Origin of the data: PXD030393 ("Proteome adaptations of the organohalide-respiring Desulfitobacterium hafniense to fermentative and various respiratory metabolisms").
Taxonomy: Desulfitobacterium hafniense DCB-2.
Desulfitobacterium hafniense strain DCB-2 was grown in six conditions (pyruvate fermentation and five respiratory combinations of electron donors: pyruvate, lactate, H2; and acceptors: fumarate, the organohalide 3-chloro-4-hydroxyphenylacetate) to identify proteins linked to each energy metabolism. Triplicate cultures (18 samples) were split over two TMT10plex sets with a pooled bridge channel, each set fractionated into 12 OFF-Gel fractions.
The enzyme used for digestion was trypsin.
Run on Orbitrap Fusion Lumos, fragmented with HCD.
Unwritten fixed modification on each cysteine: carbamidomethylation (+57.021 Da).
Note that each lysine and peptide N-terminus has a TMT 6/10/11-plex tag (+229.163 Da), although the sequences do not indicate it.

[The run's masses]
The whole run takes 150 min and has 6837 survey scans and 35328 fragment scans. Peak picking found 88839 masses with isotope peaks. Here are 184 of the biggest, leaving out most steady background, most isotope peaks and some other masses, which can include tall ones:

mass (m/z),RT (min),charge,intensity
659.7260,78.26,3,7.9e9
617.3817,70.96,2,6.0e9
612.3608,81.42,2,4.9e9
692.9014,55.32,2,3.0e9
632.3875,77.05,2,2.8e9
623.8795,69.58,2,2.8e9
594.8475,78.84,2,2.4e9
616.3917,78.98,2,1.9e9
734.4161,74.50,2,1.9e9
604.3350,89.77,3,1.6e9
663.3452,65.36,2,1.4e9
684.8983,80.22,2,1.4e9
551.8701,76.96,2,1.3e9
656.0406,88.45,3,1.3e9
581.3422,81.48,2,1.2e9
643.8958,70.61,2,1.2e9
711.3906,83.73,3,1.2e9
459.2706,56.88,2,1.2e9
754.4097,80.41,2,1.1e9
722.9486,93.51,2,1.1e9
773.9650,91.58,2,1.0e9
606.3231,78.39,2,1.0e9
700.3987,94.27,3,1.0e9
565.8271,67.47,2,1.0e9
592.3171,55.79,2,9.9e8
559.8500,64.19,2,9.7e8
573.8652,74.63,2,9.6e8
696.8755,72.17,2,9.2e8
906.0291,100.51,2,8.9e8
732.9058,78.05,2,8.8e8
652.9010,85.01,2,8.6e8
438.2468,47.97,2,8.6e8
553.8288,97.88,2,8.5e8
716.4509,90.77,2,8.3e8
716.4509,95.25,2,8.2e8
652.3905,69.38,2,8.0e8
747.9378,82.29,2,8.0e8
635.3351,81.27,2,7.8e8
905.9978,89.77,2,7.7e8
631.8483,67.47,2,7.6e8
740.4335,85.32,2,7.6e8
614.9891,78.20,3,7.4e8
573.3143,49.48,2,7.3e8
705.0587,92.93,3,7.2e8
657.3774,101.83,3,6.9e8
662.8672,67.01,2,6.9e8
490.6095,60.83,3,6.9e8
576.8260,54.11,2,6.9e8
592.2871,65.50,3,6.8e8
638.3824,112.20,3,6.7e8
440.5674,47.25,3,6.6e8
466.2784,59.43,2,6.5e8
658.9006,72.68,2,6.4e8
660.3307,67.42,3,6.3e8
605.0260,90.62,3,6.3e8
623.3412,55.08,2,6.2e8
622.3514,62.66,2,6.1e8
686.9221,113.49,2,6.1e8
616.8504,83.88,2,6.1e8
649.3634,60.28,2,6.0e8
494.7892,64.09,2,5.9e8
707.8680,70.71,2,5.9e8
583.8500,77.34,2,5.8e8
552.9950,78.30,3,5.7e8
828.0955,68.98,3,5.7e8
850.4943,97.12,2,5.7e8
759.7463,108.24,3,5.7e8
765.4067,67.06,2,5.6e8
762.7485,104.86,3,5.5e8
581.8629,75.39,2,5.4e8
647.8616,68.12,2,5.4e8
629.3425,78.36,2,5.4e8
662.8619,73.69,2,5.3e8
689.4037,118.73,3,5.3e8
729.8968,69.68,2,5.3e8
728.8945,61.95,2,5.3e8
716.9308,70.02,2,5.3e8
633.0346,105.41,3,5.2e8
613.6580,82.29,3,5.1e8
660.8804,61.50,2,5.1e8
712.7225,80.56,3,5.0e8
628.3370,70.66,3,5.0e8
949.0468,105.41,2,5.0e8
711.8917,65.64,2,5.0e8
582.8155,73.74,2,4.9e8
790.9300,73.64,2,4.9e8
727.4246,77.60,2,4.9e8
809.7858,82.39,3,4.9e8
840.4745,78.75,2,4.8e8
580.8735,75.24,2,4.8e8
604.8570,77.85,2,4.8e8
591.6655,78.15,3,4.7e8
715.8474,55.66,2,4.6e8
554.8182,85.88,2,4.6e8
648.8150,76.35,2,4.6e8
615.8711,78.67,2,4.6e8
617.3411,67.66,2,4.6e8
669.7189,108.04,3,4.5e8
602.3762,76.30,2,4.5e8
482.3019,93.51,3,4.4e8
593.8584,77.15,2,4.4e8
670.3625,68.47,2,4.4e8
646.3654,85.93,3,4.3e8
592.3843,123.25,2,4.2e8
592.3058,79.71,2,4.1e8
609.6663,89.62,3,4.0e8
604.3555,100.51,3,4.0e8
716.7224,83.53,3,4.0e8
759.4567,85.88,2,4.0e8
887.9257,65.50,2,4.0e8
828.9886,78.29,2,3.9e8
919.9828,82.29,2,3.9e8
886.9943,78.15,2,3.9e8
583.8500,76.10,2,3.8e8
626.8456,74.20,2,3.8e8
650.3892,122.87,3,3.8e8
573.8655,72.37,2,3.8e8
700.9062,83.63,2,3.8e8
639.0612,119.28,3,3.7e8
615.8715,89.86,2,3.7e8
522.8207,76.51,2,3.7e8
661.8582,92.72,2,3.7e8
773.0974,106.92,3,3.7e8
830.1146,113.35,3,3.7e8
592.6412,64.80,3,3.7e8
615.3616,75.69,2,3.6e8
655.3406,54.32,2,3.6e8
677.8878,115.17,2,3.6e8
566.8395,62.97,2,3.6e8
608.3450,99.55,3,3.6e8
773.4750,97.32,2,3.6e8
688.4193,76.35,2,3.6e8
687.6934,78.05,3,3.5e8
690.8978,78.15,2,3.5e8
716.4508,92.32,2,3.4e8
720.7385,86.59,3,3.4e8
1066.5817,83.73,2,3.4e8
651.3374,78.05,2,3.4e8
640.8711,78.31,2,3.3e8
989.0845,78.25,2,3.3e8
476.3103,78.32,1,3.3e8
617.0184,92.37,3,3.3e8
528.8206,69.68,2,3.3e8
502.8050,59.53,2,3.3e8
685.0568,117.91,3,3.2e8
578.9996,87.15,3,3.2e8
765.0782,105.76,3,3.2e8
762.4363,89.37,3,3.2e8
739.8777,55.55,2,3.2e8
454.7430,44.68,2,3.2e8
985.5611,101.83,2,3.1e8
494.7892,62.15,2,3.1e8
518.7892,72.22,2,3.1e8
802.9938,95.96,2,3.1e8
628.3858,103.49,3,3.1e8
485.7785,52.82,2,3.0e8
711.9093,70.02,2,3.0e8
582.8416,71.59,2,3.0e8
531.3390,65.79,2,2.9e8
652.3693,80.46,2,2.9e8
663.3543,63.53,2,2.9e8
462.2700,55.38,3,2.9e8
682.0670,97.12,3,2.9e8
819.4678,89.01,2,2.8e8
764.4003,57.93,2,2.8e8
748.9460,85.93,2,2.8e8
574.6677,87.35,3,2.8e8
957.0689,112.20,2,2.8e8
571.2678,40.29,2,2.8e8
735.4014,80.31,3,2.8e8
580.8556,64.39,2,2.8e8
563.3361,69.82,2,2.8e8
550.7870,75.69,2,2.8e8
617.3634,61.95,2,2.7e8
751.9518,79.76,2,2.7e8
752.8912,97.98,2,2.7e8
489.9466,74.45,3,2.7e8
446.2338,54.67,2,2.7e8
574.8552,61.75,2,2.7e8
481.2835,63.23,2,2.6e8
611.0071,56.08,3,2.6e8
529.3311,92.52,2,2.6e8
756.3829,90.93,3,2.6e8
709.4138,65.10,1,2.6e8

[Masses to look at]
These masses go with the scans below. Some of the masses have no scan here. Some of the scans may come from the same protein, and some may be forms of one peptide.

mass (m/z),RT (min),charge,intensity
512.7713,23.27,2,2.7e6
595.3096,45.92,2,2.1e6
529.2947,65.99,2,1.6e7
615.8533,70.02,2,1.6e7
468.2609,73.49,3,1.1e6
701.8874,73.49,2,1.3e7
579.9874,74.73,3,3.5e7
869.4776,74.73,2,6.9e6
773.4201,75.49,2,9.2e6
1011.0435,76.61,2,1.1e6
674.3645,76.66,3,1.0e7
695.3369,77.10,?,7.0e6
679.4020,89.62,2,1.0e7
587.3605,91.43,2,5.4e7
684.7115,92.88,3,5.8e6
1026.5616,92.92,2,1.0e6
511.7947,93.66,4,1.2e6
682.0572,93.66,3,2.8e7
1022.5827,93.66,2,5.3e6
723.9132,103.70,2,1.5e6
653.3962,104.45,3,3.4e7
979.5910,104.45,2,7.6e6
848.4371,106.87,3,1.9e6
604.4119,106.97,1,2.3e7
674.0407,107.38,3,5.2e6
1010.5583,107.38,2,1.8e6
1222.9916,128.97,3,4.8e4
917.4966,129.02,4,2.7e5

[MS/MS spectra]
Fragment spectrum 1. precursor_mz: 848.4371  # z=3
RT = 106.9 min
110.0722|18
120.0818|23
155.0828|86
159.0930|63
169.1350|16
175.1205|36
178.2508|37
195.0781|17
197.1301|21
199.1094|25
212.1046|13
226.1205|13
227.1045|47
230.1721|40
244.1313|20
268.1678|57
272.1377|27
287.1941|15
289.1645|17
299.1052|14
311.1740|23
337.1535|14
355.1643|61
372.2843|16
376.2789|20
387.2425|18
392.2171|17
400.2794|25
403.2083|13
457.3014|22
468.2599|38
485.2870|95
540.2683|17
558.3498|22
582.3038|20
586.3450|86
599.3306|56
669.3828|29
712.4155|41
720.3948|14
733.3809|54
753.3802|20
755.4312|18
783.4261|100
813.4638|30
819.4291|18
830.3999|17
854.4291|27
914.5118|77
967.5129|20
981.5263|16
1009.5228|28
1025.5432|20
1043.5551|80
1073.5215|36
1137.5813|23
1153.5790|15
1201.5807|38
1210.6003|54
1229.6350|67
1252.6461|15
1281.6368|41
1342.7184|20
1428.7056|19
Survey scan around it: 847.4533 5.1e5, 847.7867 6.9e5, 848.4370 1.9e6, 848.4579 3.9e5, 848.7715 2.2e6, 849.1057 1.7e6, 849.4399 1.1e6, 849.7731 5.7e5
Peaks accounted for: 175.1205 = y1, 289.1645 = y2, 485.2870 = y4, 599.3306 = y5, 712.4155 = y6, 813.4638 = y7, 914.5118 = y8, 1043.5551 = y9, 1229.6350 = y10, 1342.7184 = y11, 287.1941 = b1, 400.2794 = b2, 457.3014 = b3, 586.3450 = b4, 733.3809 = b5, 1073.5215 = b8, 1201.5807 = b9, 272.1377 = y2-NH3, 468.2599 = y4-NH3, 582.3038 = y5-NH3, 1025.5432 = y9-H2O, 669.3828 = b5-CH4SO, 783.4261 = b6-CH4SO, 830.3999 = b6-NH3, 1009.5228 = b8-CH4SO, 1137.5813 = b9-CH4SO, 372.2843 = a2, 558.3498 = a4, 169.1350 = internal-PV-CO, 197.1301 = internal-PV, 199.1094 = internal-PE-CO, 212.1046 = internal-NP, 227.1045 = internal-PE, 311.1740 = internal-NPV, 337.1535 = internal-PEQ-H2O, 355.1643 = internal-PEQ, 159.0930 = imm(W), 230.1721 = whole tag
Possible sequences:
1. GLGEM(+15.99)NPEQLWETTLNPVNR - 0.99
Source protein: DNA topoisomerase (ATP-hydrolyzing) (Dhaf_2676, B8FW90)

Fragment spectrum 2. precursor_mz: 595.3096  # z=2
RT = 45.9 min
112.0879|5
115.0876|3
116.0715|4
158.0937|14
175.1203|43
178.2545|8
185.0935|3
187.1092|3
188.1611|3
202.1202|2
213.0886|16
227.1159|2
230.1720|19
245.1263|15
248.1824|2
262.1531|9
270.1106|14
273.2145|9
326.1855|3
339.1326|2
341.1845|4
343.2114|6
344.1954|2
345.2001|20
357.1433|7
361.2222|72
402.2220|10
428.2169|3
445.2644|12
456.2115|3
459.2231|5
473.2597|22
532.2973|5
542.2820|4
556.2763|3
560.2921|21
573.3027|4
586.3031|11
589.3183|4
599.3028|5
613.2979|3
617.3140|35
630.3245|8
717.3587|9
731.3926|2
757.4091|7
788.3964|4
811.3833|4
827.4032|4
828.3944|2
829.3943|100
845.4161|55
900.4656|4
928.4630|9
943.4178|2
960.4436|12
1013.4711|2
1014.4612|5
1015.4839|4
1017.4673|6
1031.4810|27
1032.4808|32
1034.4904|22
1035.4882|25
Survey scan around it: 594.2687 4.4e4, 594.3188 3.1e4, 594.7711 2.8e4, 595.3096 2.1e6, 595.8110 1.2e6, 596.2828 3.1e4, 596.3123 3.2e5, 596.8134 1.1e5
Peaks accounted for: 175.1203 = y1, 262.1531 = y2, 361.2222 = y3, 573.3027 = y5, 630.3245 = y6, 717.3587 = y7, 788.3964 = y8, 845.4161 = y9, 345.2001 = b1, 402.2220 = b2, 473.2597 = b3, 560.2921 = b4, 617.3140 = b5, 829.3943 = b7, 928.4630 = b8, 158.0937 = y1-NH3, 245.1263 = y2-NH3, 343.2114 = y3-H2O, 344.1954 = y3-NH3, 459.2231 = y4-NH3, 556.2763 = y5-NH3, 613.2979 = y6-NH3, 827.4032 = y9-H2O, 828.3944 = y9-NH3, 542.2820 = b4-H2O, 599.3028 = b5-H2O, 811.3833 = b7-H2O, 445.2644 = a3, 532.2973 = a4, 589.3183 = a5, 900.4656 = a8, 586.3031 = precursor-H2O++, 185.0935 = internal-PD-CO, 187.1092 = internal-VS, 213.0886 = internal-PD, 270.1106 = internal-GPD, 357.1433 = internal-SGPD, 112.0879 = imm(R-NH3), 230.1720 = whole tag
Possible sequences:
1. DGASGPDVSR - 0.99
Source protein: ATP-dependent protease ATPase subunit HslU (hslU, B8FRG8)

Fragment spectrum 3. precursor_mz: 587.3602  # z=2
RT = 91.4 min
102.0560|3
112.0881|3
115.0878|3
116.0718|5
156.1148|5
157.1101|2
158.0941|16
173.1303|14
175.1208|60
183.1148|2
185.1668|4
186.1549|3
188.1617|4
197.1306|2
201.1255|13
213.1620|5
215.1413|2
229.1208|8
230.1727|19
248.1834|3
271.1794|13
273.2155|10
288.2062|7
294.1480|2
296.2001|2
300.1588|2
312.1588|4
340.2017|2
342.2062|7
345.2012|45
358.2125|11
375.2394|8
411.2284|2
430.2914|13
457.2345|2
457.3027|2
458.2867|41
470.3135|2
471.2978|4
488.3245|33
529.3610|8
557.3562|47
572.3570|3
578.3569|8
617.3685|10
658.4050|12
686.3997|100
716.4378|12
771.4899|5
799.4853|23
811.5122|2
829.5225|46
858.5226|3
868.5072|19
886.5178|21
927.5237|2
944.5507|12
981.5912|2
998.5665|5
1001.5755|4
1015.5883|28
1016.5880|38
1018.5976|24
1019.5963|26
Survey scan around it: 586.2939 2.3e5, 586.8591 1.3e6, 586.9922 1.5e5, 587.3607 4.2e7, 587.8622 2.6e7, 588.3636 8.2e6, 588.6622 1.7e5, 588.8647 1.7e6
Peaks accounted for: 175.1208 = y1, 288.2062 = y2, 375.2394 = y3, 488.3245 = y4, 617.3685 = y5, 716.4378 = y6, 829.5225 = y7, 345.2012 = b1, 458.2867 = b2, 557.3562 = b3, 686.3997 = b4, 799.4853 = b5, 886.5178 = b6, 157.1101 = y1-H2O, 158.0941 = y1-NH3, 271.1794 = y2-NH3, 358.2125 = y3-NH3, 470.3135 = y4-H2O, 471.2978 = y4-NH3, 811.5122 = y7-H2O, 868.5072 = b6-H2O, 981.5912 = b7-H2O, 430.2914 = a2, 529.3610 = a3, 658.4050 = a4, 771.4899 = a5, 858.5226 = a6, 578.3569 = precursor-H2O++, 173.1303 = internal-IS-CO, 183.1148 = internal-IS-H2O, 185.1668 = internal-LV-CO, 201.1255 = internal-IS, 213.1620 = internal-LV, 229.1208 = internal-VE, 342.2062 = internal-LVE, 102.0560 = imm(E), 112.0881 = imm(R-NH3), 230.1727 = whole tag
Possible sequences:
1. DLVEISLR - 0.99
Source protein: ATP-dependent protease ATPase subunit HslU (hslU, B8FRG8)

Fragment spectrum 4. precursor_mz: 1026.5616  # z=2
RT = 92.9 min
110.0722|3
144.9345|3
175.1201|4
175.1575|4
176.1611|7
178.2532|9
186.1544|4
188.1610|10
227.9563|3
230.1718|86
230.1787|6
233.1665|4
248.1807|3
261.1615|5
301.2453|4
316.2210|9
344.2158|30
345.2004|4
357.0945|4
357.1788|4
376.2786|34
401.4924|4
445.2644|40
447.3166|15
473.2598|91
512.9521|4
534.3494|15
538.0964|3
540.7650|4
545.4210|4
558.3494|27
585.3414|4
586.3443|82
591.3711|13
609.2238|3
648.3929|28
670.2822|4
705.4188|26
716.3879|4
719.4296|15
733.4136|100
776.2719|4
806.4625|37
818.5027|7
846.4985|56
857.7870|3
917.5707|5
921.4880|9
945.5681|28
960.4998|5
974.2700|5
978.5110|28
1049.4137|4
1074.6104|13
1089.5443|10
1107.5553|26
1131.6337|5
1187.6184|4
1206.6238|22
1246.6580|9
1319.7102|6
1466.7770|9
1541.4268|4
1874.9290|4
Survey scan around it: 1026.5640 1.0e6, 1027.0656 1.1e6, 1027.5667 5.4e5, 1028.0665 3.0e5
Peaks accounted for: 376.2786 = y1, 447.3166 = y2, 534.3494 = y3, 591.3711 = y4, 648.3929 = y5, 719.4296 = y6, 806.4625 = y7, 921.4880 = y8, 978.5110 = y9, 1107.5553 = y10, 1206.6238 = y11, 1319.7102 = y12, 1466.7770 = y13, 344.2158 = b1, 473.2598 = b2, 586.3443 = b3, 733.4136 = b4, 846.4985 = b5, 945.5681 = b6, 1074.6104 = b7, 1131.6337 = b8, 1246.6580 = b9, 960.4998 = y9-H2O, 1089.5443 = y10-H2O, 716.3879 = b4-NH3, 316.2210 = a1, 445.2644 = a2, 558.3494 = a3, 705.4188 = a4, 818.5027 = a5, 917.5707 = a6, 233.1665 = internal-LF-CO, 261.1615 = internal-LF, 230.1718 = whole tag
Possible sequences:
1. NELFLVEGDSAGGSAK - 0.99
Source protein: DNA topoisomerase (ATP-hydrolyzing) (Dhaf_2676, B8FW90)

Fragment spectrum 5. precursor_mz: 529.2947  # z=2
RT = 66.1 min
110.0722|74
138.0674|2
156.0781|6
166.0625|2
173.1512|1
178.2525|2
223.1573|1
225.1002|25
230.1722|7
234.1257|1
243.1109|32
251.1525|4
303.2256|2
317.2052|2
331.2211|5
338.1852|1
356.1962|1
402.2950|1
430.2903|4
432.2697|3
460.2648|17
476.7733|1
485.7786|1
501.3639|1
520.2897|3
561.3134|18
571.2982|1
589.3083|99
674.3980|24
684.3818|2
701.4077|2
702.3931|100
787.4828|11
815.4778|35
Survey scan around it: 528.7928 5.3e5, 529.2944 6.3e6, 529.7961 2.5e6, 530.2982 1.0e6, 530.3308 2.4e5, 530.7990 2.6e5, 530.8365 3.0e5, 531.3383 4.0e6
Peaks accounted for: 243.1109 = y2, 356.1962 = y3, 331.2211 = b1, 460.2648 = b2, 589.3083 = b3, 702.3931 = b4, 815.4778 = b5, 476.7733 = b6++, 225.1002 = y2-H2O, 338.1852 = y3-H2O, 571.2982 = b3-H2O, 684.3818 = b4-H2O, 303.2256 = a1, 432.2697 = a2, 561.3134 = a3, 674.3980 = a4, 787.4828 = a5, 520.2897 = precursor-H2O++, 223.1573 = internal-IH-CO, 251.1525 = internal-IH, 110.0722 = imm(H), 230.1722 = whole tag
Possible sequences:
1. TEELIHS - 0.99
Source protein: 1-deoxy-D-xylulose 5-phosphate reductoisomerase (dxr, B8FR31)

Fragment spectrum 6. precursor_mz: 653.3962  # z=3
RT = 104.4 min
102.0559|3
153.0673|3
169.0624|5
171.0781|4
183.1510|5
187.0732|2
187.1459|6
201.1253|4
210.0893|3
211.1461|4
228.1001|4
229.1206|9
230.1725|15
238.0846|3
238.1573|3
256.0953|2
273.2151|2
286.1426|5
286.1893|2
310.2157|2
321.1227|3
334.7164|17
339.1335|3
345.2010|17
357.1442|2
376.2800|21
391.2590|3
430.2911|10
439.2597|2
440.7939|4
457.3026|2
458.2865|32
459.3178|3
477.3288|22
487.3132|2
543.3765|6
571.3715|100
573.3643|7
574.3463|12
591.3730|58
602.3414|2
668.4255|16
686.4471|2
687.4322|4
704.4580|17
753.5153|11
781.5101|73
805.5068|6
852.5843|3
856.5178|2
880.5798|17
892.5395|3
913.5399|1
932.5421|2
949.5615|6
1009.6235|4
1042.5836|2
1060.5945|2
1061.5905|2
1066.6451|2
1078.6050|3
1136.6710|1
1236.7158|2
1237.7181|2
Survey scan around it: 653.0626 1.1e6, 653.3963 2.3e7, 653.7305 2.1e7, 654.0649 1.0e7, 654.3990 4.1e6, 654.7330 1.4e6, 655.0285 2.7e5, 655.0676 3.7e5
Peaks accounted for: 376.2800 = y1, 477.3288 = y2, 591.3730 = y3, 704.4580 = y4, 805.5068 = y5, 892.5395 = y6, 949.5615 = y7, 1078.6050 = y8, 345.2010 = b1, 458.2865 = b2, 571.3715 = b3, 668.4255 = b4, 781.5101 = b5, 880.5798 = b6, 1009.6235 = b7, 1066.6451 = b8, 459.3178 = y2-H2O, 573.3643 = y3-H2O, 574.3463 = y3-NH3, 686.4471 = y4-H2O, 687.4322 = y4-NH3, 932.5421 = y7-NH3, 1060.5945 = y8-H2O, 1236.7158 = b10-H2O, 430.2911 = a2, 543.3765 = a3, 753.5153 = a5, 852.5843 = a6, 169.0624 = internal-EG-H2O, 183.1510 = internal-LP-CO, 187.0732 = internal-EG, 201.1253 = internal-VE-CO, 211.1461 = internal-LP, 229.1206 = internal-VE, 286.1426 = internal-VEG, 310.2157 = internal-PIV, 439.2597 = internal-PIVE, 102.0559 = imm(E), 230.1725 = whole tag, 1061.5905 = y8-H2O iso1, 1237.7181 = b10-H2O iso1
Possible sequences:
1. DILPIVEGSTINTK - 0.99
Source protein: ATP-dependent protease ATPase subunit HslU (hslU, B8FRG8)

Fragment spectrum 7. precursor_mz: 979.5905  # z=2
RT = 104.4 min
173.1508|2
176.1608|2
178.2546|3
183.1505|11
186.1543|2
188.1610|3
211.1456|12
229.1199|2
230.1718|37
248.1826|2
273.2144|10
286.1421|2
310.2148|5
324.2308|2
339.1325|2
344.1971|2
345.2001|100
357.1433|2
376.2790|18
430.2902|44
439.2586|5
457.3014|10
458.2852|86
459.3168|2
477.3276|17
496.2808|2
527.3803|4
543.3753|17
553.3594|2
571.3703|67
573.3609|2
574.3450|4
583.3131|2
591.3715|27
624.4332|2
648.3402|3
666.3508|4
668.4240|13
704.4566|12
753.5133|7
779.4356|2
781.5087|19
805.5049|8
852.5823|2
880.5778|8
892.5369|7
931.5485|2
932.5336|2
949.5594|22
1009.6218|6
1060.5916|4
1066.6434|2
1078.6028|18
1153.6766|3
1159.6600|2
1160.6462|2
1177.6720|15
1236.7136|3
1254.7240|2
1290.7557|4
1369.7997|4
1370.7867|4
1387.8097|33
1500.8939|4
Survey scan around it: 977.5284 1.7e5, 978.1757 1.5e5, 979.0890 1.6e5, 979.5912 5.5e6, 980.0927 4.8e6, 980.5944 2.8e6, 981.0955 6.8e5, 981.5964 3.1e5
The same neutral mass as scan 6, in a different charge state and at about the same time. Shared peaks include that scan's y1, y2, y3, y4, y5, y6, y7 and y8.
Peaks accounted for: 376.2790 = y1, 477.3276 = y2, 591.3715 = y3, 704.4566 = y4, 805.5049 = y5, 892.5369 = y6, 949.5594 = y7, 1078.6028 = y8, 1177.6720 = y9, 1290.7557 = y10, 1387.8097 = y11, 1500.8939 = y12, 345.2001 = b1, 458.2852 = b2, 571.3703 = b3, 668.4240 = b4, 781.5087 = b5, 880.5778 = b6, 1009.6218 = b7, 1066.6434 = b8, 1153.6766 = b9, 1254.7240 = b10, 459.3168 = y2-H2O, 573.3609 = y3-H2O, 574.3450 = y3-NH3, 931.5485 = y7-H2O, 932.5336 = y7-NH3, 1060.5916 = y8-H2O, 1159.6600 = y9-H2O, 1160.6462 = y9-NH3, 1369.7997 = y11-H2O, 1370.7867 = y11-NH3, 553.3594 = b3-H2O, 1236.7136 = b10-H2O, 430.2902 = a2, 543.3753 = a3, 753.5133 = a5, 852.5823 = a6, 183.1505 = internal-LP-CO, 211.1456 = internal-LP, 229.1199 = internal-VE, 286.1421 = internal-VEG, 310.2148 = internal-PIV, 324.2308 = internal-ILP, 439.2586 = internal-PIVE, 496.2808 = internal-PIVEG, 583.3131 = internal-PIVEGS, 230.1718 = whole tag
Possible sequences:
1. DILPIVEGSTINTK - 0.99
Source protein: ATP-dependent protease ATPase subunit HslU (hslU, B8FRG8)

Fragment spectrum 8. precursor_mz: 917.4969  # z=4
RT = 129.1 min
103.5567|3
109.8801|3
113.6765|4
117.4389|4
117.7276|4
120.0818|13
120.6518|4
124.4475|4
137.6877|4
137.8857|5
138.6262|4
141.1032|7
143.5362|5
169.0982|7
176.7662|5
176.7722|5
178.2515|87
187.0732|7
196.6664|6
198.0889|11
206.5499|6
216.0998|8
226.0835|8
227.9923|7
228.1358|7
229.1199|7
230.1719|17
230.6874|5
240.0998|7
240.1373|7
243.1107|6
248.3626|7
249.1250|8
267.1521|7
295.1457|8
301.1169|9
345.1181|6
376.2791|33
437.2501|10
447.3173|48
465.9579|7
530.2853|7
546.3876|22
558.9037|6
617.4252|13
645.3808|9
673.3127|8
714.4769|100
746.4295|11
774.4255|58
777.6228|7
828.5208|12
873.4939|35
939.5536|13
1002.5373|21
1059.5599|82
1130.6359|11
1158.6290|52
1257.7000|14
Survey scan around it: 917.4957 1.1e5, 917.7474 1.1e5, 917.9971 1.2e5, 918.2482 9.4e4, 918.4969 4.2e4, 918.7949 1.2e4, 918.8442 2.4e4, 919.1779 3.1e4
Peaks accounted for: 376.2791 = y1, 447.3173 = y2, 546.3876 = y3, 617.4252 = y4, 714.4769 = y5, 828.5208 = y6, 645.3808 = b4, 774.4255 = b5, 873.4939 = b6, 1002.5373 = b7, 1059.5599 = b8, 1158.6290 = b9, 1257.7000 = b10, 939.5536 = y7-NH3, 746.4295 = a5, 1130.6359 = a9, 141.1032 = internal-PA-CO, 169.0982 = internal-PA, 187.0732 = internal-EG, 198.0889 = internal-NT-H2O, 216.0998 = internal-NT, 228.1358 = internal-VQ, 229.1199 = internal-EV, 243.1107 = internal-QN, 249.1250 = internal-TF, 267.1521 = internal-FF-CO, 295.1457 = internal-FF, 301.1169 = internal-NEG, 120.0818 = imm(F), 230.1719 = whole tag
Possible sequences:
1. LSNTEVEGVVQSLTNEGISTFFEQNPAVAK - 0.90
Source protein: DNA topoisomerase (ATP-hydrolyzing) (Dhaf_2676, B8FW90)

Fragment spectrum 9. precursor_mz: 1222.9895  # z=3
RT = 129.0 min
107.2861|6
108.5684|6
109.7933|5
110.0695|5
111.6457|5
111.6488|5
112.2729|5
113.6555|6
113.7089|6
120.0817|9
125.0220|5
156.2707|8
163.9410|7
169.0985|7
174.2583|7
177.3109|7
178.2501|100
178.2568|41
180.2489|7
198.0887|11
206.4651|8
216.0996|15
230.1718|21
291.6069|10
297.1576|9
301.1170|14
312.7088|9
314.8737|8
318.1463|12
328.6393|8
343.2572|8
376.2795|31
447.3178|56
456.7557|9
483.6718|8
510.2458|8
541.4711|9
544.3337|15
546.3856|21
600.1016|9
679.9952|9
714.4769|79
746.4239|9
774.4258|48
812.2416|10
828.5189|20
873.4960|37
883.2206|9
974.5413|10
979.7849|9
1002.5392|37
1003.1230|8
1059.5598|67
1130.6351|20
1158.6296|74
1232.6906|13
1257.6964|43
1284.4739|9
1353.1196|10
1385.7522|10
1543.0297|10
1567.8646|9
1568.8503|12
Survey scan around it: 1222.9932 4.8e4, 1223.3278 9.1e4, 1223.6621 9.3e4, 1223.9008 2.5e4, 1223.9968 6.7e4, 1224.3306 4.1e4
Same neutral mass as scan 8, at another charge and at about the same time. Recurring here: scan 8's b8, b9, b10, y1, y2, y3, y5 and y6.
Peaks accounted for: 376.2795 = y1, 447.3178 = y2, 546.3856 = y3, 714.4769 = y5, 828.5189 = y6, 1232.6906 = y9, 343.2572 = b1, 544.3337 = b3, 774.4258 = b5, 873.4960 = b6, 1002.5392 = b7, 1059.5598 = b8, 1158.6296 = b9, 1257.6964 = b10, 1385.7522 = b11, 1567.8646 = b13-H2O, 1568.8503 = b13-NH3, 974.5413 = a7, 1130.6351 = a9, 169.0985 = internal-PA, 198.0887 = internal-NT-H2O, 216.0996 = internal-NT, 301.1170 = internal-NEG, 120.0817 = imm(F), 230.1718 = whole tag
Possible sequences:
1. LSNTEVEGVVQSLTNEGISTFFEQNPAVAK - 0.99
Source protein: DNA topoisomerase (ATP-hydrolyzing) (Dhaf_2676, B8FW90)

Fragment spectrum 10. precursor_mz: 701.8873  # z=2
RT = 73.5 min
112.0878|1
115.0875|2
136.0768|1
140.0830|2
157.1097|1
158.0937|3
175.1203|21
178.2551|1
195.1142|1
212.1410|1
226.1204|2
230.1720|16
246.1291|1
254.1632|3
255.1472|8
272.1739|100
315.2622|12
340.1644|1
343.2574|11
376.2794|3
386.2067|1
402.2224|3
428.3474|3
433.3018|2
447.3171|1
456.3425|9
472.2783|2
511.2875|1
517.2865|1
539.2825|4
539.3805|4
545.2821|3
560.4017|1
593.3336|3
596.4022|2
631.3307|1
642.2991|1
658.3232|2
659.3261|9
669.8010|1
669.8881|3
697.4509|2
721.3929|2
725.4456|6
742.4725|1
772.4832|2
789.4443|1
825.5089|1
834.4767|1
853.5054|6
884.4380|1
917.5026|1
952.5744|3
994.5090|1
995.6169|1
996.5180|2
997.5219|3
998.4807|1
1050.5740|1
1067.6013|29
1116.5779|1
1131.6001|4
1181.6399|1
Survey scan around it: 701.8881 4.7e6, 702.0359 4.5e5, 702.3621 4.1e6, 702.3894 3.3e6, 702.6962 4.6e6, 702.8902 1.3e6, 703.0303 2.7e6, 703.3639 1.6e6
Peaks accounted for: 175.1203 = y1, 272.1739 = y2, 343.2574 = b1, 456.3425 = b2, 789.4443 = b5, 917.5026 = b6, 1131.6001 = b8, 157.1097 = y1-H2O, 158.0937 = y1-NH3, 254.1632 = y2-H2O, 255.1472 = y2-NH3, 996.5180 = y9-CH4SO, 539.3805 = b3-CH4SO, 596.4022 = b4-CH4SO, 725.4456 = b5-CH4SO, 853.5054 = b6-CH4SO, 952.5744 = b7-CH4SO, 1067.6013 = b8-CH4SO, 315.2622 = a1, 428.3474 = a2, 669.8881 = precursor-CH4SO++, 112.0878 = imm(R-NH3), 230.1720 = whole tag
Possible sequences:
1. ILM(+15.99)GEQVDPR - 0.99
Source protein: DNA topoisomerase (ATP-hydrolyzing) (Dhaf_2676, B8FW90)
Likely co-fragmented peptide: DAENPQNLCLQCGK (3+, m/z 702.36): 376.2794 = y1, 433.3018 = y2, 545.2821 = b3, 593.3336 = y3, 659.3261 = b4, 721.3929 = y4, 834.4767 = y5, 884.4380 = b6, 994.5090 = y6, 998.4807 = b7

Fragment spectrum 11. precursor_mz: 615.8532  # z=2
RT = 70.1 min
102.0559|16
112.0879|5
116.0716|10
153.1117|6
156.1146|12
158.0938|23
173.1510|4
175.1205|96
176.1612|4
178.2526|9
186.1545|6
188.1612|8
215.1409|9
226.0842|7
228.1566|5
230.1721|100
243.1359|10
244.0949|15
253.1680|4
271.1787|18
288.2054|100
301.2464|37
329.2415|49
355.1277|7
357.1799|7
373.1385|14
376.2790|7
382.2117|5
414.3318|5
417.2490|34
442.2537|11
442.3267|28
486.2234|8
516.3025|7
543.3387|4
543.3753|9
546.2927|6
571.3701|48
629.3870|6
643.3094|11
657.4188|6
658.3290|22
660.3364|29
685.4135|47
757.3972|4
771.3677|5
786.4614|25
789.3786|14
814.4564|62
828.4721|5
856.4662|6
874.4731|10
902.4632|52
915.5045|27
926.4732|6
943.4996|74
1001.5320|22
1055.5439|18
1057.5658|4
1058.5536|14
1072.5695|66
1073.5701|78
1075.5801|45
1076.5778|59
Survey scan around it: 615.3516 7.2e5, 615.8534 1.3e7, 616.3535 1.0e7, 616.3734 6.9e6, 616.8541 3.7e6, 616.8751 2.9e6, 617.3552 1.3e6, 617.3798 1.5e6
Peaks accounted for: 175.1205 = y1, 288.2054 = y2, 417.2490 = y3, 546.2927 = y4, 660.3364 = y5, 789.3786 = y6, 902.4632 = y7, 329.2415 = b1, 442.3267 = b2, 571.3701 = b3, 685.4135 = b4, 814.4564 = b5, 943.4996 = b6, 158.0938 = y1-NH3, 271.1787 = y2-NH3, 643.3094 = y5-NH3, 771.3677 = y6-H2O, 926.4732 = b6-NH3, 301.2464 = a1, 414.3318 = a2, 543.3753 = a3, 657.4188 = a4, 786.4614 = a5, 915.5045 = a6, 215.1409 = internal-LE-CO, 226.0842 = internal-EN-H2O, 243.1359 = internal-LE, 244.0949 = internal-EN, 355.1277 = internal-ENE-H2O, 357.1799 = internal-LEN, 373.1385 = internal-ENE, 486.2234 = internal-LENE, 102.0559 = imm(E), 112.0879 = imm(R-NH3), 230.1721 = whole tag
Possible sequences:
1. VLENEEIR - 0.99
Source protein: DNA topoisomerase (ATP-hydrolyzing) (Dhaf_2676, B8FW90)

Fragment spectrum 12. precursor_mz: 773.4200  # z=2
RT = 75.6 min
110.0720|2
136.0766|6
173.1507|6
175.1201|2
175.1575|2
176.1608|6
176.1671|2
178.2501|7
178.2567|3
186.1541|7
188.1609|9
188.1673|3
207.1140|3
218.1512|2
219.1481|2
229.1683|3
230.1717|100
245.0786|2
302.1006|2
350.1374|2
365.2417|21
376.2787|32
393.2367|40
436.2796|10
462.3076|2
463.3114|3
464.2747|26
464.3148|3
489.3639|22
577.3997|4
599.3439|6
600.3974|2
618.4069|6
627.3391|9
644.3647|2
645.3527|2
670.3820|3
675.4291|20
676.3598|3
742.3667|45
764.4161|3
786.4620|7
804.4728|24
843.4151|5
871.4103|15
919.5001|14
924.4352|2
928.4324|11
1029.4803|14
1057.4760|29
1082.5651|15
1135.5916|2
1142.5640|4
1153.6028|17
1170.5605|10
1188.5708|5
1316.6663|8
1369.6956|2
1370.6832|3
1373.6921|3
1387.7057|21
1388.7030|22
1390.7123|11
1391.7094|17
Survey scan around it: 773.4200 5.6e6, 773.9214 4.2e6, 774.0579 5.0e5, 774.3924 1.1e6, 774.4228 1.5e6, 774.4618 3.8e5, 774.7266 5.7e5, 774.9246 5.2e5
Peaks accounted for: 376.2787 = y1, 489.3639 = y2, 618.4069 = y3, 675.4291 = y4, 804.4728 = y5, 919.5001 = y6, 1082.5651 = y7, 1153.6028 = y8, 393.2367 = b1, 464.2747 = b2, 627.3391 = b3, 742.3667 = b4, 871.4103 = b5, 928.4324 = b6, 1057.4760 = b7, 1170.5605 = b8, 600.3974 = y3-H2O, 786.4620 = y5-H2O, 1135.5916 = y8-H2O, 365.2417 = a1, 436.2796 = a2, 599.3439 = a3, 843.4151 = a5, 1029.4803 = a7, 1142.5640 = a8, 764.4161 = precursor-H2O++, 245.0786 = internal-DE, 302.1006 = internal-DEG, 350.1374 = internal-AYD, 136.0766 = imm(Y), 230.1717 = whole tag
Possible sequences:
1. YAYDEGELK - 0.99
Source protein: DNA topoisomerase (ATP-hydrolyzing) (Dhaf_2676, B8FW90)

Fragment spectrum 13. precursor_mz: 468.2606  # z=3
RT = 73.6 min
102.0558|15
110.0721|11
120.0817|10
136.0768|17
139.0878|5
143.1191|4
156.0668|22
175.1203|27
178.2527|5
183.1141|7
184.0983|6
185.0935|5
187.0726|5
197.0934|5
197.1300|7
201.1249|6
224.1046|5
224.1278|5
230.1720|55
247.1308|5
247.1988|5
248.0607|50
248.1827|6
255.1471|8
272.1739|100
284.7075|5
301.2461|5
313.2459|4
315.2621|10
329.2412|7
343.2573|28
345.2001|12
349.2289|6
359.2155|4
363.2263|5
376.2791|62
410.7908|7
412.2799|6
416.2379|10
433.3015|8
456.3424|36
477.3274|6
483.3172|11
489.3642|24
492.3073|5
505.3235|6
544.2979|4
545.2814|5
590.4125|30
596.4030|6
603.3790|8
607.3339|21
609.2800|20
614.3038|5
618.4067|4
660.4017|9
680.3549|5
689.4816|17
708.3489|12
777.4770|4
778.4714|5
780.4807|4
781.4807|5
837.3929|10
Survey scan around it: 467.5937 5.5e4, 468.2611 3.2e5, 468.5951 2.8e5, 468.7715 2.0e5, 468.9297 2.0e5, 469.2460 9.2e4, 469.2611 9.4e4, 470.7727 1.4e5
The same neutral mass as scan 10, in a different charge state and at about the same time. The peaks in common include that scan's b1, b2, y1 and y2.
Peaks accounted for: 175.1203 = y1, 272.1739 = y2, 343.2573 = b1, 456.3424 = b2, 603.3790 = b3, 660.4017 = b4, 255.1471 = y2-NH3, 596.4030 = b4-CH4SO, 315.2621 = a1, 102.0558 = imm(E), 230.1720 = whole tag
Possible sequences:
1. ILM(+15.99)GEQVDPR - 0.98
Source protein: DNA topoisomerase (ATP-hydrolyzing) (Dhaf_2676, B8FW90)

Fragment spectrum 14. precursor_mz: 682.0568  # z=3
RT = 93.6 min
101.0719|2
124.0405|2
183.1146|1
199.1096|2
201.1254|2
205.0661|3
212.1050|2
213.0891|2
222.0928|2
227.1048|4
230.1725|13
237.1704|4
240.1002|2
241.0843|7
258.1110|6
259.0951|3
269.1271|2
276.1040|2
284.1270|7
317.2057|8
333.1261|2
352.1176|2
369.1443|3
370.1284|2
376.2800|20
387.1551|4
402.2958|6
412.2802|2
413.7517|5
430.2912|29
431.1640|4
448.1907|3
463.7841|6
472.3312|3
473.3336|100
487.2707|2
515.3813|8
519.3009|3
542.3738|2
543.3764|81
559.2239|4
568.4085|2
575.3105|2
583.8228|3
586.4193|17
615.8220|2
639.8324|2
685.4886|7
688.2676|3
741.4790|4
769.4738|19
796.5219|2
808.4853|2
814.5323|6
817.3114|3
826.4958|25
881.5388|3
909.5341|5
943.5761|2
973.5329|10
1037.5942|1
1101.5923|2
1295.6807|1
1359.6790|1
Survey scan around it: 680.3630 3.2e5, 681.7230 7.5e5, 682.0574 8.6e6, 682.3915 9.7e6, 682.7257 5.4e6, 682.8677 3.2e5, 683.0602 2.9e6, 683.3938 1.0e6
Peaks accounted for: 376.2800 = y1, 473.3336 = y2, 237.1704 = y2++, 586.4193 = y3, 685.4886 = y4, 814.5323 = y5, 943.5761 = y6, 317.2057 = b1, 430.2912 = b2, 543.3764 = b3, 769.4738 = b5, 826.4958 = b6, 973.5329 = b7, 1101.5923 = b8, 1359.6790 = b10, 568.4085 = y3-H2O, 796.5219 = y5-H2O, 412.2802 = b2-H2O, 808.4853 = b6-H2O, 909.5341 = b7-CH4SO, 1037.5942 = b8-CH4SO, 1295.6807 = b10-CH4SO, 402.2958 = a2, 515.3813 = a3, 741.4790 = a5, 199.1096 = internal-PE-CO, 205.0661 = internal-GM(+15.99), 227.1048 = internal-PE, 240.1002 = internal-QE-H2O, 241.0843 = internal-EE-H2O, 258.1110 = internal-QE, 259.0951 = internal-EE, 276.1040 = internal-M(+15.99)Q, 284.1270 = internal-PEG, 333.1261 = internal-GM(+15.99)Q, 369.1443 = internal-QEE-H2O, 387.1551 = internal-QEE, 431.1640 = internal-PEGM(+15.99), 559.2239 = internal-PEGM(+15.99)Q, 688.2676 = internal-PEGM(+15.99)QE, 101.0719 = imm(Q), 230.1725 = whole tag
Possible sequences:
1. SLLPEGM(+15.99)QEEVLPK - 0.99
Source protein: ATP-dependent protease ATPase subunit HslU (hslU, B8FRG8)

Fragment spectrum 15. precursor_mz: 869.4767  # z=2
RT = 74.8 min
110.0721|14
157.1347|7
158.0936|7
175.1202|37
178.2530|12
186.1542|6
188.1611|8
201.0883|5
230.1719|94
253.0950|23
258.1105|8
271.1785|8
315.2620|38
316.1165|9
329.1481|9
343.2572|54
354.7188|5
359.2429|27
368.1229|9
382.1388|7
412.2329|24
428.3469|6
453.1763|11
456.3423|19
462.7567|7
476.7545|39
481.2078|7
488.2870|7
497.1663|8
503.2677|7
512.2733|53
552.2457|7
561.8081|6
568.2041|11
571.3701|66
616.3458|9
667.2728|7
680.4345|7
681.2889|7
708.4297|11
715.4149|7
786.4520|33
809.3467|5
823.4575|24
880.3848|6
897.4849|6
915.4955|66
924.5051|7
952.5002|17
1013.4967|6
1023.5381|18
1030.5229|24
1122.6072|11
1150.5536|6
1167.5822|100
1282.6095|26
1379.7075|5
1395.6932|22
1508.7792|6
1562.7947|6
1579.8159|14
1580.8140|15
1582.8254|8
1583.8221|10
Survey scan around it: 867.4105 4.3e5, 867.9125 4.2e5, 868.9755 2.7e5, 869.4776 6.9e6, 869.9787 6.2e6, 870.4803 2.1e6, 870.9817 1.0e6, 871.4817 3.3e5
Peaks accounted for: 175.1202 = y1, 359.2429 = y3, 488.2870 = y4, 616.3458 = y5, 715.4149 = y6, 786.4520 = y7, 915.4955 = y8, 1030.5229 = y9, 1167.5822 = y10, 1282.6095 = y11, 1395.6932 = y12, 343.2572 = b1, 456.3423 = b2, 571.3701 = b3, 708.4297 = b4, 823.4575 = b5, 952.5002 = b6, 476.7545 = b6++, 1023.5381 = b7, 512.2733 = b7++, 1122.6072 = b8, 561.8081 = b8++, 1379.7075 = b10, 158.0936 = y1-NH3, 271.1785 = y2-NH3, 897.4849 = y8-H2O, 1013.4967 = y9-NH3, 1150.5536 = y10-NH3, 503.2677 = b7-H2O++, 315.2620 = a1, 428.3469 = a2, 680.4345 = a4, 924.5051 = a6, 201.0883 = internal-EA, 253.0950 = internal-DH, 258.1105 = internal-QE, 316.1165 = internal-DEA, 329.1481 = internal-QEA, 368.1229 = internal-DHD, 382.1388 = internal-HDE, 453.1763 = internal-HDEA, 481.2078 = internal-IDHD, 497.1663 = internal-DHDE, 110.0721 = imm(H), 230.1719 = whole tag
Possible sequences:
1. LIDHDEAVQEAIR - 0.99
Source protein: ATP-dependent protease ATPase subunit HslU (hslU, B8FRG8)

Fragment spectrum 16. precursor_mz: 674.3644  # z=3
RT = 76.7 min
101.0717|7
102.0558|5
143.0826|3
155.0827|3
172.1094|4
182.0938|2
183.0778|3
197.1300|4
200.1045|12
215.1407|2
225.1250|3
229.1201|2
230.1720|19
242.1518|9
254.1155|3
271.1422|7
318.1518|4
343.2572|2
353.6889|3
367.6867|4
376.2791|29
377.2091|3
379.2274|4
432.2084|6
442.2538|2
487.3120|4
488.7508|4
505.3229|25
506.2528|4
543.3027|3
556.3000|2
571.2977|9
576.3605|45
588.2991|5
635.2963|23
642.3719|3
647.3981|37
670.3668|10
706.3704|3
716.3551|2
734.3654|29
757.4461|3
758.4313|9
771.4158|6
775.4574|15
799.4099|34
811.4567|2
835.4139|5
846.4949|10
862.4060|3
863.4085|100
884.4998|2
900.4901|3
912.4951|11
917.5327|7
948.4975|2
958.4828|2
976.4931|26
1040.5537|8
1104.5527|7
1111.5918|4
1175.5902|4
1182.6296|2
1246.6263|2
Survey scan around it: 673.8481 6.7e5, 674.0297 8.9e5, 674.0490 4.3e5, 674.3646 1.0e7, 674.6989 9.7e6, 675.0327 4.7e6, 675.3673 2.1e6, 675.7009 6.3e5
Peaks accounted for: 376.2791 = y1, 505.3229 = y2, 576.3605 = y3, 647.3981 = y4, 775.4574 = y5, 846.4949 = y6, 917.5327 = y7, 377.2091 = b1, 506.2528 = b2, 635.2963 = b3, 734.3654 = b4, 863.4085 = b5, 976.4931 = b6, 1104.5527 = b7, 1175.5902 = b8, 1246.6263 = b9, 487.3120 = y2-H2O, 757.4461 = y5-H2O, 758.4313 = y5-NH3, 379.2274 = y5-H2O++, 442.2538 = b2-CH4SO, 571.2977 = b3-CH4SO, 670.3668 = b4-CH4SO, 716.3551 = b4-H2O, 799.4099 = b5-CH4SO, 912.4951 = b6-CH4SO, 958.4828 = b6-H2O, 1040.5537 = b7-CH4SO, 1111.5918 = b8-CH4SO, 1182.6296 = b9-CH4SO, 706.3704 = a4, 835.4139 = a5, 948.4975 = a6, 143.0826 = internal-AA, 172.1094 = internal-QA-CO, 200.1045 = internal-QA, 229.1201 = internal-EV, 242.1518 = internal-IQ, 271.1422 = internal-QAA, 101.0717 = imm(Q), 102.0558 = imm(E), 230.1720 = whole tag
Possible sequences:
1. M(+15.99)EEVEIQAAQAAEK - 0.99
Source protein: ATP-dependent protease ATPase subunit HslU (hslU, B8FRG8)

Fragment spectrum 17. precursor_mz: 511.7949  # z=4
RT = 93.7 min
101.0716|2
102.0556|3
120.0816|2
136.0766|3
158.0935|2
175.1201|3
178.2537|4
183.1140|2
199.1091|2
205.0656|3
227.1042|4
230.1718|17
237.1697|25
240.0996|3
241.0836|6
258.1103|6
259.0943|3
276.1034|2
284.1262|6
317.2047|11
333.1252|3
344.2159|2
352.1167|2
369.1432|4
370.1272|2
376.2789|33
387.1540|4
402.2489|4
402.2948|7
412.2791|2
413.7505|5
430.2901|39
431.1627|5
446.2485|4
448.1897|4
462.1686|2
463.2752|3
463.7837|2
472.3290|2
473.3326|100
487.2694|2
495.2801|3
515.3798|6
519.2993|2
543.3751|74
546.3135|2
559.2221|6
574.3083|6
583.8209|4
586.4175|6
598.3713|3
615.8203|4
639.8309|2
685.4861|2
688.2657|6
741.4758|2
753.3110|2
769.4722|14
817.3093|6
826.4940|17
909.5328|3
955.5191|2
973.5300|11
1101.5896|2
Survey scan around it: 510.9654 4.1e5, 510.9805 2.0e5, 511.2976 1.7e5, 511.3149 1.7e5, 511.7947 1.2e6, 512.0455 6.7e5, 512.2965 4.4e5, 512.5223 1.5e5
Same neutral mass as scan 14, in a different charge state and at about the same time. Shared peaks include scan 14's b6, b7, b8, y1, y2, y2++, y3 and y4.
Peaks accounted for: 376.2789 = y1, 473.3326 = y2, 237.1697 = y2++, 586.4175 = y3, 685.4861 = y4, 317.2047 = b1, 430.2901 = b2, 543.3751 = b3, 769.4722 = b5, 826.4940 = b6, 973.5300 = b7, 1101.5896 = b8, 412.2791 = b2-H2O, 909.5328 = b7-CH4SO, 955.5191 = b7-H2O, 402.2948 = a2, 515.3798 = a3, 741.4758 = a5, 199.1091 = internal-PE-CO, 205.0656 = internal-GM(+15.99), 227.1042 = internal-PE, 240.0996 = internal-QE-H2O, 241.0836 = internal-EE-H2O, 258.1103 = internal-QE, 259.0943 = internal-EE, 276.1034 = internal-M(+15.99)Q, 284.1262 = internal-PEG, 333.1252 = internal-GM(+15.99)Q, 369.1432 = internal-QEE-H2O, 387.1540 = internal-QEE, 431.1627 = internal-PEGM(+15.99), 462.1686 = internal-EGM(+15.99)Q, 559.2221 = internal-PEGM(+15.99)Q, 688.2657 = internal-PEGM(+15.99)QE, 101.0716 = imm(Q), 102.0556 = imm(E), 230.1718 = whole tag
Possible sequences:
1. SLLPEGM(+15.99)QEEVLPK - 0.99
Source protein: ATP-dependent protease ATPase subunit HslU (hslU, B8FRG8)

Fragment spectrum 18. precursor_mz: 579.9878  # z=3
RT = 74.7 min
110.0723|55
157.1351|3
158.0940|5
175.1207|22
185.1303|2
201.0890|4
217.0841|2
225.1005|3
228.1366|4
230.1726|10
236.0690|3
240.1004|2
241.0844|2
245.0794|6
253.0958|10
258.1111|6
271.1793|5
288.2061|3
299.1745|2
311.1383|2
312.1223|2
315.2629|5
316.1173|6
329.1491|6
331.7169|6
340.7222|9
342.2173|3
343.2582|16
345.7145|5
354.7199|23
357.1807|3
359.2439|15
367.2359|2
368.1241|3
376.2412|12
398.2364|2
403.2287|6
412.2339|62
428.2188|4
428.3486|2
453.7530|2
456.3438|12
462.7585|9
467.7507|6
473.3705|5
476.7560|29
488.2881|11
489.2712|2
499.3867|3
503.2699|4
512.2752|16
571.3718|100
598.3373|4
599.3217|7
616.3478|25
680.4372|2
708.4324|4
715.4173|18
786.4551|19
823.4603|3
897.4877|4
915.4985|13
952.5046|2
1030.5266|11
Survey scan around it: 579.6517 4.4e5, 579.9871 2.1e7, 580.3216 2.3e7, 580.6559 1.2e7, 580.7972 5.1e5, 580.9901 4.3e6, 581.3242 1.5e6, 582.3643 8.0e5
Same neutral mass as scan 15, at another charge and at about the same time. Recurring here: that scan's y1, y3, y4, y5, y6, y7, y8 and y9.
Peaks accounted for: 175.1207 = y1, 288.2061 = y2, 359.2439 = y3, 488.2881 = y4, 616.3478 = y5, 715.4173 = y6, 786.4551 = y7, 915.4985 = y8, 1030.5266 = y9, 343.2582 = b1, 456.3438 = b2, 571.3718 = b3, 708.4324 = b4, 354.7199 = b4++, 823.4603 = b5, 412.2339 = b5++, 952.5046 = b6, 476.7560 = b6++, 512.2752 = b7++, 158.0940 = y1-NH3, 271.1793 = y2-NH3, 342.2173 = y3-NH3, 598.3373 = y5-H2O, 599.3217 = y5-NH3, 897.4877 = y8-H2O, 345.7145 = b4-H2O++, 403.2287 = b5-H2O++, 467.7507 = b6-H2O++, 503.2699 = b7-H2O++, 315.2629 = a1, 428.3486 = a2, 680.4372 = a4, 157.1351 = internal-AI-CO, 185.1303 = internal-AI, 201.0890 = internal-EA, 217.0841 = internal-DE-CO, 225.1005 = internal-DH-CO, 228.1366 = internal-VQ, 240.1004 = internal-QE-H2O, 245.0794 = internal-DE, 253.0958 = internal-DH, 258.1111 = internal-QE, 299.1745 = internal-AVQ, 311.1383 = internal-QEA-H2O, 316.1173 = internal-DEA, 329.1491 = internal-QEA, 357.1807 = internal-VQE, 368.1241 = internal-DHD, 428.2188 = internal-EAVQ, 110.0723 = imm(H), 230.1726 = whole tag
Possible sequences:
1. LIDHDEAVQEAIR - 0.99
Source protein: ATP-dependent protease ATPase subunit HslU (hslU, B8FRG8)

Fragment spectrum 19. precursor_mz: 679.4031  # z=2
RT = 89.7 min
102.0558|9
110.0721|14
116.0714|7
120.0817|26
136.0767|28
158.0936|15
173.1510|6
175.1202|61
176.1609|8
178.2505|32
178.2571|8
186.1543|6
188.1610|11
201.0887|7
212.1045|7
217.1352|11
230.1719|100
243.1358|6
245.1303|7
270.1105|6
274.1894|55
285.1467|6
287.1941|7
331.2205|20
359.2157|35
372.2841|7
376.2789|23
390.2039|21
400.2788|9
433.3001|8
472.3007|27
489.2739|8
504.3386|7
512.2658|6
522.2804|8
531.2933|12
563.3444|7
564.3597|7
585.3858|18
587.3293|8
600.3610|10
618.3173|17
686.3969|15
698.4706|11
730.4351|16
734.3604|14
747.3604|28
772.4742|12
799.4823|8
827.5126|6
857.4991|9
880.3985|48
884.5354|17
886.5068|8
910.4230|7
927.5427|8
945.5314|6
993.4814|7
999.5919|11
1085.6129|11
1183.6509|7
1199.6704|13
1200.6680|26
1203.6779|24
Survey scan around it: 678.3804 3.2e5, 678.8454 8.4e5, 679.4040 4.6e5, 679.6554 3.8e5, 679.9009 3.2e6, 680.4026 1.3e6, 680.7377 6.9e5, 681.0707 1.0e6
Peaks accounted for: 175.1202 = y1, 531.2933 = y5, 886.5068 = y8, 999.5919 = y9, 359.2157 = b1, 472.3007 = b2, 585.3858 = b3, 698.4706 = b4, 827.5126 = b5, 884.5354 = b6, 158.0936 = y1-NH3, 331.2205 = a1, 102.0558 = imm(E), 230.1719 = whole tag
Possible sequences:
1. EILLEGVAER - 0.99
Source protein: Class II aldolase/adducin family protein (Dhaf_3420, B8FPK6)

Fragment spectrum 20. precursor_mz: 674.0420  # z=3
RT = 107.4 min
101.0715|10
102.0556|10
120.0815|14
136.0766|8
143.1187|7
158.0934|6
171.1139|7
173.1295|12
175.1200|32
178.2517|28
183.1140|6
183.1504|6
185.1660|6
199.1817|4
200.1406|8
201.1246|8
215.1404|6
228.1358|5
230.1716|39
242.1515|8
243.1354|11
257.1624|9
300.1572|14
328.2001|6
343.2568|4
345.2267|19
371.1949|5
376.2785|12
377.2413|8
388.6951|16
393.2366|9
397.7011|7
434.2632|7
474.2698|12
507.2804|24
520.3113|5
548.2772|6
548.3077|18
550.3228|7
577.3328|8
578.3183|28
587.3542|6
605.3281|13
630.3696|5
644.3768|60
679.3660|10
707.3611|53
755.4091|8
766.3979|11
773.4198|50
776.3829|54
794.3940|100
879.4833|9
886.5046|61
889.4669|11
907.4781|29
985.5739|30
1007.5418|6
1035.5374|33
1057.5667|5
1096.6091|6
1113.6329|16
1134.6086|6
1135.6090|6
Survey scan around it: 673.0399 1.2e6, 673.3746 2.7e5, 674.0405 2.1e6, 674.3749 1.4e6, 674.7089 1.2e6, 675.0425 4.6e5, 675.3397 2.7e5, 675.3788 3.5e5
Peaks accounted for: 175.1200 = y1, 345.2267 = y3, 474.2698 = y4, 587.3542 = y5, 644.3768 = y6, 773.4198 = y7, 886.5046 = y8, 985.5739 = y9, 1113.6329 = y10, 393.2366 = b1, 507.2804 = b2, 578.3183 = b3, 707.3611 = b4, 794.3940 = b5, 907.4781 = b6, 1035.5374 = b7, 1134.6086 = b8, 158.0934 = y1-NH3, 257.1624 = y2-NH3, 328.2001 = y3-NH3, 755.4091 = y7-H2O, 1096.6091 = y10-NH3, 776.3829 = b5-H2O, 889.4669 = b6-H2O, 550.3228 = a3, 679.3660 = a4, 766.3979 = a5, 879.4833 = a6, 1007.5418 = a7, 143.1187 = internal-GL-CO, 171.1139 = internal-GL, 173.1295 = internal-SI-CO, 183.1140 = internal-SI-H2O, 200.1406 = internal-QV-CO, 201.1246 = internal-SI, 215.1404 = internal-LE-CO, 228.1358 = internal-QV, 242.1515 = internal-IQ, 243.1354 = internal-LE, 300.1572 = internal-LEG, 371.1949 = internal-GLEA, 101.0715 = imm(Q), 102.0556 = imm(E), 136.0766 = imm(Y), 230.1716 = whole tag, 1135.6090 = b8 iso1
Possible sequences:
1. YNAESIQVLEGLEAVR - 0.99
Source protein: DNA topoisomerase (ATP-hydrolyzing) (Dhaf_2676, B8FW90)

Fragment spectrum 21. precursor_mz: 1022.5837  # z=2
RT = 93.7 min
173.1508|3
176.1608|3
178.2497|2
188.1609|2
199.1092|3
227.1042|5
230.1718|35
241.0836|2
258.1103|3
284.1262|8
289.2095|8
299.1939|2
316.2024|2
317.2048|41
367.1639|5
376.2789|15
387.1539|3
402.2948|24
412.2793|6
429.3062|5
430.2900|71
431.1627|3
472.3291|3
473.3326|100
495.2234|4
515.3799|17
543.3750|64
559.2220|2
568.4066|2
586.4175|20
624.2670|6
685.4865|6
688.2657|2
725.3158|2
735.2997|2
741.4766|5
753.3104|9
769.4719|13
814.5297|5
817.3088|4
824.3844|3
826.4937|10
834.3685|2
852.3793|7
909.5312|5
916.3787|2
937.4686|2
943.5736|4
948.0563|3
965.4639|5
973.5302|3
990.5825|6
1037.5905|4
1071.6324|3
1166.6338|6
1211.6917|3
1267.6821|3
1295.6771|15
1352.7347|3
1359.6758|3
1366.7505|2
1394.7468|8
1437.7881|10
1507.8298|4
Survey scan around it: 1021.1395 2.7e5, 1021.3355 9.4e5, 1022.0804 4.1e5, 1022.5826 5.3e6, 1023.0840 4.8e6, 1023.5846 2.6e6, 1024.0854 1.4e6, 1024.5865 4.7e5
Same neutral mass as scan 17, at another charge and at about the same time. Shared peaks include scan 17's b3, b5, b6, b7, y1, y2, y3 and y4.
Peaks accounted for: 376.2789 = y1, 473.3326 = y2, 586.4175 = y3, 685.4865 = y4, 814.5297 = y5, 943.5736 = y6, 1071.6324 = y7, 317.2048 = b1, 430.2900 = b2, 543.3750 = b3, 769.4719 = b5, 826.4937 = b6, 973.5302 = b7, 1359.6758 = b10, 568.4066 = y3-H2O, 1211.6917 = y9-CH4SO, 1437.7881 = y11-CH4SO, 412.2793 = b2-H2O, 909.5312 = b7-CH4SO, 1037.5905 = b8-CH4SO, 1166.6338 = b9-CH4SO, 1295.6771 = b10-CH4SO, 1394.7468 = b11-CH4SO, 1507.8298 = b12-CH4SO, 289.2095 = a1, 402.2948 = a2, 515.3799 = a3, 741.4766 = a5, 990.5825 = precursor-CH4SO++, 199.1092 = internal-PE-CO, 227.1042 = internal-PE, 258.1103 = internal-QE, 284.1262 = internal-PEG, 387.1539 = internal-QEE, 431.1627 = internal-PEGM(+15.99), 559.2220 = internal-PEGM(+15.99)Q, 688.2657 = internal-PEGM(+15.99)QE, 230.1718 = whole tag
Possible sequences:
1. SLLPEGM(+15.99)QEEVLPK - 0.99
Source protein: ATP-dependent protease ATPase subunit HslU (hslU, B8FRG8)

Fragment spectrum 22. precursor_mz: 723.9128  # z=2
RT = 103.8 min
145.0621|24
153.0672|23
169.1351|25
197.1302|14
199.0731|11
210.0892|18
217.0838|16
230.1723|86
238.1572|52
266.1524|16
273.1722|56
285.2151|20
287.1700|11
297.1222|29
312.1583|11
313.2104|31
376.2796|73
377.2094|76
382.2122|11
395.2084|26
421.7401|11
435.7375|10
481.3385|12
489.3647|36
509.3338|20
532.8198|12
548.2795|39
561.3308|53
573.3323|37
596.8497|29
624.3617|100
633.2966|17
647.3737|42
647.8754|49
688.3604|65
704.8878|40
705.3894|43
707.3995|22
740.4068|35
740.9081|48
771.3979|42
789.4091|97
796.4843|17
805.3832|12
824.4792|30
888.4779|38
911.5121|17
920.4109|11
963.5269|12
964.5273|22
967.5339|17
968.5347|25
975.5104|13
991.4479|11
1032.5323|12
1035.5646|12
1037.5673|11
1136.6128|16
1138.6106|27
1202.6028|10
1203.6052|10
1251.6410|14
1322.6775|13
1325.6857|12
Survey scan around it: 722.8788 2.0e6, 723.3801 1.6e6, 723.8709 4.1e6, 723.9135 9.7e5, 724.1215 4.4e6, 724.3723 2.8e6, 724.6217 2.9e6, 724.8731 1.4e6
Peaks accounted for: none
Possible sequences: not identified

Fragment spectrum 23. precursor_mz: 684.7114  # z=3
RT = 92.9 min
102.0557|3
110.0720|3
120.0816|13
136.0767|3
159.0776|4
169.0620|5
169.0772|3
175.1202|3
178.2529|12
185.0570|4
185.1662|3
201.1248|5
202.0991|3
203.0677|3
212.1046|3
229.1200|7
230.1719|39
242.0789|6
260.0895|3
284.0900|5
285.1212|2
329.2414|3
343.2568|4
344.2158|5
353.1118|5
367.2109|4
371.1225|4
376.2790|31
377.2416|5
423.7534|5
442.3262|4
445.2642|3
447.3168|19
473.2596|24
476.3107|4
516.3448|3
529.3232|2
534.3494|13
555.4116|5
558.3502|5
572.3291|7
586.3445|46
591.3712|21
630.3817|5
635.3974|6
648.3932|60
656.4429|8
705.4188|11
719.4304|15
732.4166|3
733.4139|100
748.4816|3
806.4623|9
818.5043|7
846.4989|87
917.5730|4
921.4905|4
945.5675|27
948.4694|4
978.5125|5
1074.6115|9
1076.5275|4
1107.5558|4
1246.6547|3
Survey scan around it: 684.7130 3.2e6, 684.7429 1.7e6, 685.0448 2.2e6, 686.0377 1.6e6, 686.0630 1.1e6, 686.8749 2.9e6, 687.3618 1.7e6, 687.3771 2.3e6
The same neutral mass as scan 4, at another charge and at about the same time. Shared peaks include scan 4's y3, y4, y5, y6, y7, y8, y9 and y10.
Peaks accounted for: 376.2790 = y1, 447.3168 = y2, 534.3494 = y3, 591.3712 = y4, 648.3932 = y5, 719.4304 = y6, 806.4623 = y7, 921.4905 = y8, 978.5125 = y9, 1107.5558 = y10, 344.2158 = b1, 473.2596 = b2, 586.3445 = b3, 733.4139 = b4, 846.4989 = b5, 945.5675 = b6, 1074.6115 = b7, 1246.6547 = b9, 630.3817 = y5-H2O, 445.2642 = a2, 558.3502 = a3, 705.4188 = a4, 818.5043 = a5, 917.5730 = a6, 159.0776 = internal-SA, 185.0570 = internal-DS-H2O, 201.1248 = internal-VE-CO, 203.0677 = internal-DS, 229.1200 = internal-VE, 242.0789 = internal-GDS-H2O, 260.0895 = internal-GDS, 102.0557 = imm(E), 120.0816 = imm(F), 230.1719 = whole tag
Possible sequences:
1. NELFLVEGDSAGGSAK - 0.99
Source protein: DNA topoisomerase (ATP-hydrolyzing) (Dhaf_2676, B8FW90)

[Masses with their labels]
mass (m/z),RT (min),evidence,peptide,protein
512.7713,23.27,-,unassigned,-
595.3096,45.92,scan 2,DGASGPDVSR,hslU
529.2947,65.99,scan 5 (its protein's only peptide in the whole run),TEELIHS,dxr (rests on one peptide)
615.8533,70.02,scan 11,VLENEEIR,DNA topoisomerase (ATP-hydrolyzing) (B8FW90)
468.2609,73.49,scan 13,ILM(+15.99)GEQVDPR,DNA topoisomerase (ATP-hydrolyzing) (B8FW90)
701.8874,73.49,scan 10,ILM(+15.99)GEQVDPR,DNA topoisomerase (ATP-hydrolyzing) (B8FW90)
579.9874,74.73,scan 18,LIDHDEAVQEAIR,hslU
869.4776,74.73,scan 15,LIDHDEAVQEAIR,hslU
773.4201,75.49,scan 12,YAYDEGELK,DNA topoisomerase (ATP-hydrolyzing) (B8FW90)
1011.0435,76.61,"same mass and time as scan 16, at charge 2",M(+15.99)EEVEIQAAQAAEK,hslU
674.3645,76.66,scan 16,M(+15.99)EEVEIQAAQAAEK,hslU
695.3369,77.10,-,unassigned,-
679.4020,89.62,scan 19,EILLEGVAER,Class II aldolase/adducin family protein (B8FPK6)
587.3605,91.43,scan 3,DLVEISLR,hslU
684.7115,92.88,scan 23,NELFLVEGDSAGGSAK,DNA topoisomerase (ATP-hydrolyzing) (B8FW90)
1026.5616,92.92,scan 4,NELFLVEGDSAGGSAK,DNA topoisomerase (ATP-hydrolyzing) (B8FW90)
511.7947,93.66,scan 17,SLLPEGM(+15.99)QEEVLPK,hslU
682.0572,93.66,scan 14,SLLPEGM(+15.99)QEEVLPK,hslU
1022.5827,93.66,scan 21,SLLPEGM(+15.99)QEEVLPK,hslU
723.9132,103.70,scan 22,unassigned,-
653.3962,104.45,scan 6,DILPIVEGSTINTK,hslU
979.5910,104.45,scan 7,DILPIVEGSTINTK,hslU
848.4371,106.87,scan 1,GLGEM(+15.99)NPEQLWETTLNPVNR,DNA topoisomerase (ATP-hydrolyzing) (B8FW90)
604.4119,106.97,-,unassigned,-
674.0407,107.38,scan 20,YNAESIQVLEGLEAVR,DNA topoisomerase (ATP-hydrolyzing) (B8FW90)
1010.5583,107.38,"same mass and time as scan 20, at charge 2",YNAESIQVLEGLEAVR,DNA topoisomerase (ATP-hydrolyzing) (B8FW90)
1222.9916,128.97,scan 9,LSNTEVEGVVQSLTNEGISTFFEQNPAVAK,DNA topoisomerase (ATP-hydrolyzing) (B8FW90)
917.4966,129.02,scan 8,LSNTEVEGVVQSLTNEGISTFFEQNPAVAK,DNA topoisomerase (ATP-hydrolyzing) (B8FW90)

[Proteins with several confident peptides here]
- Scans 1, 4, 8, 9, 10, 11, 12, 13, 20 and 23: 7 peptides of DNA topoisomerase (ATP-hydrolyzing) (Dhaf_2676, B8FW90). These scans cover residues 7-22, 345-374, 423-438, 466-473, 551-559, 576-595 and 614-623 of its 638 residues.
- Scans 2, 3, 6, 7, 14, 15, 16, 17, 18 and 21: 6 peptides of ATP-dependent protease ATPase subunit HslU (hslU, B8FRG8). These scans cover residues 38-51, 102-109, 116-129, 247-259, 279-288 and 294-307 of its 458 residues.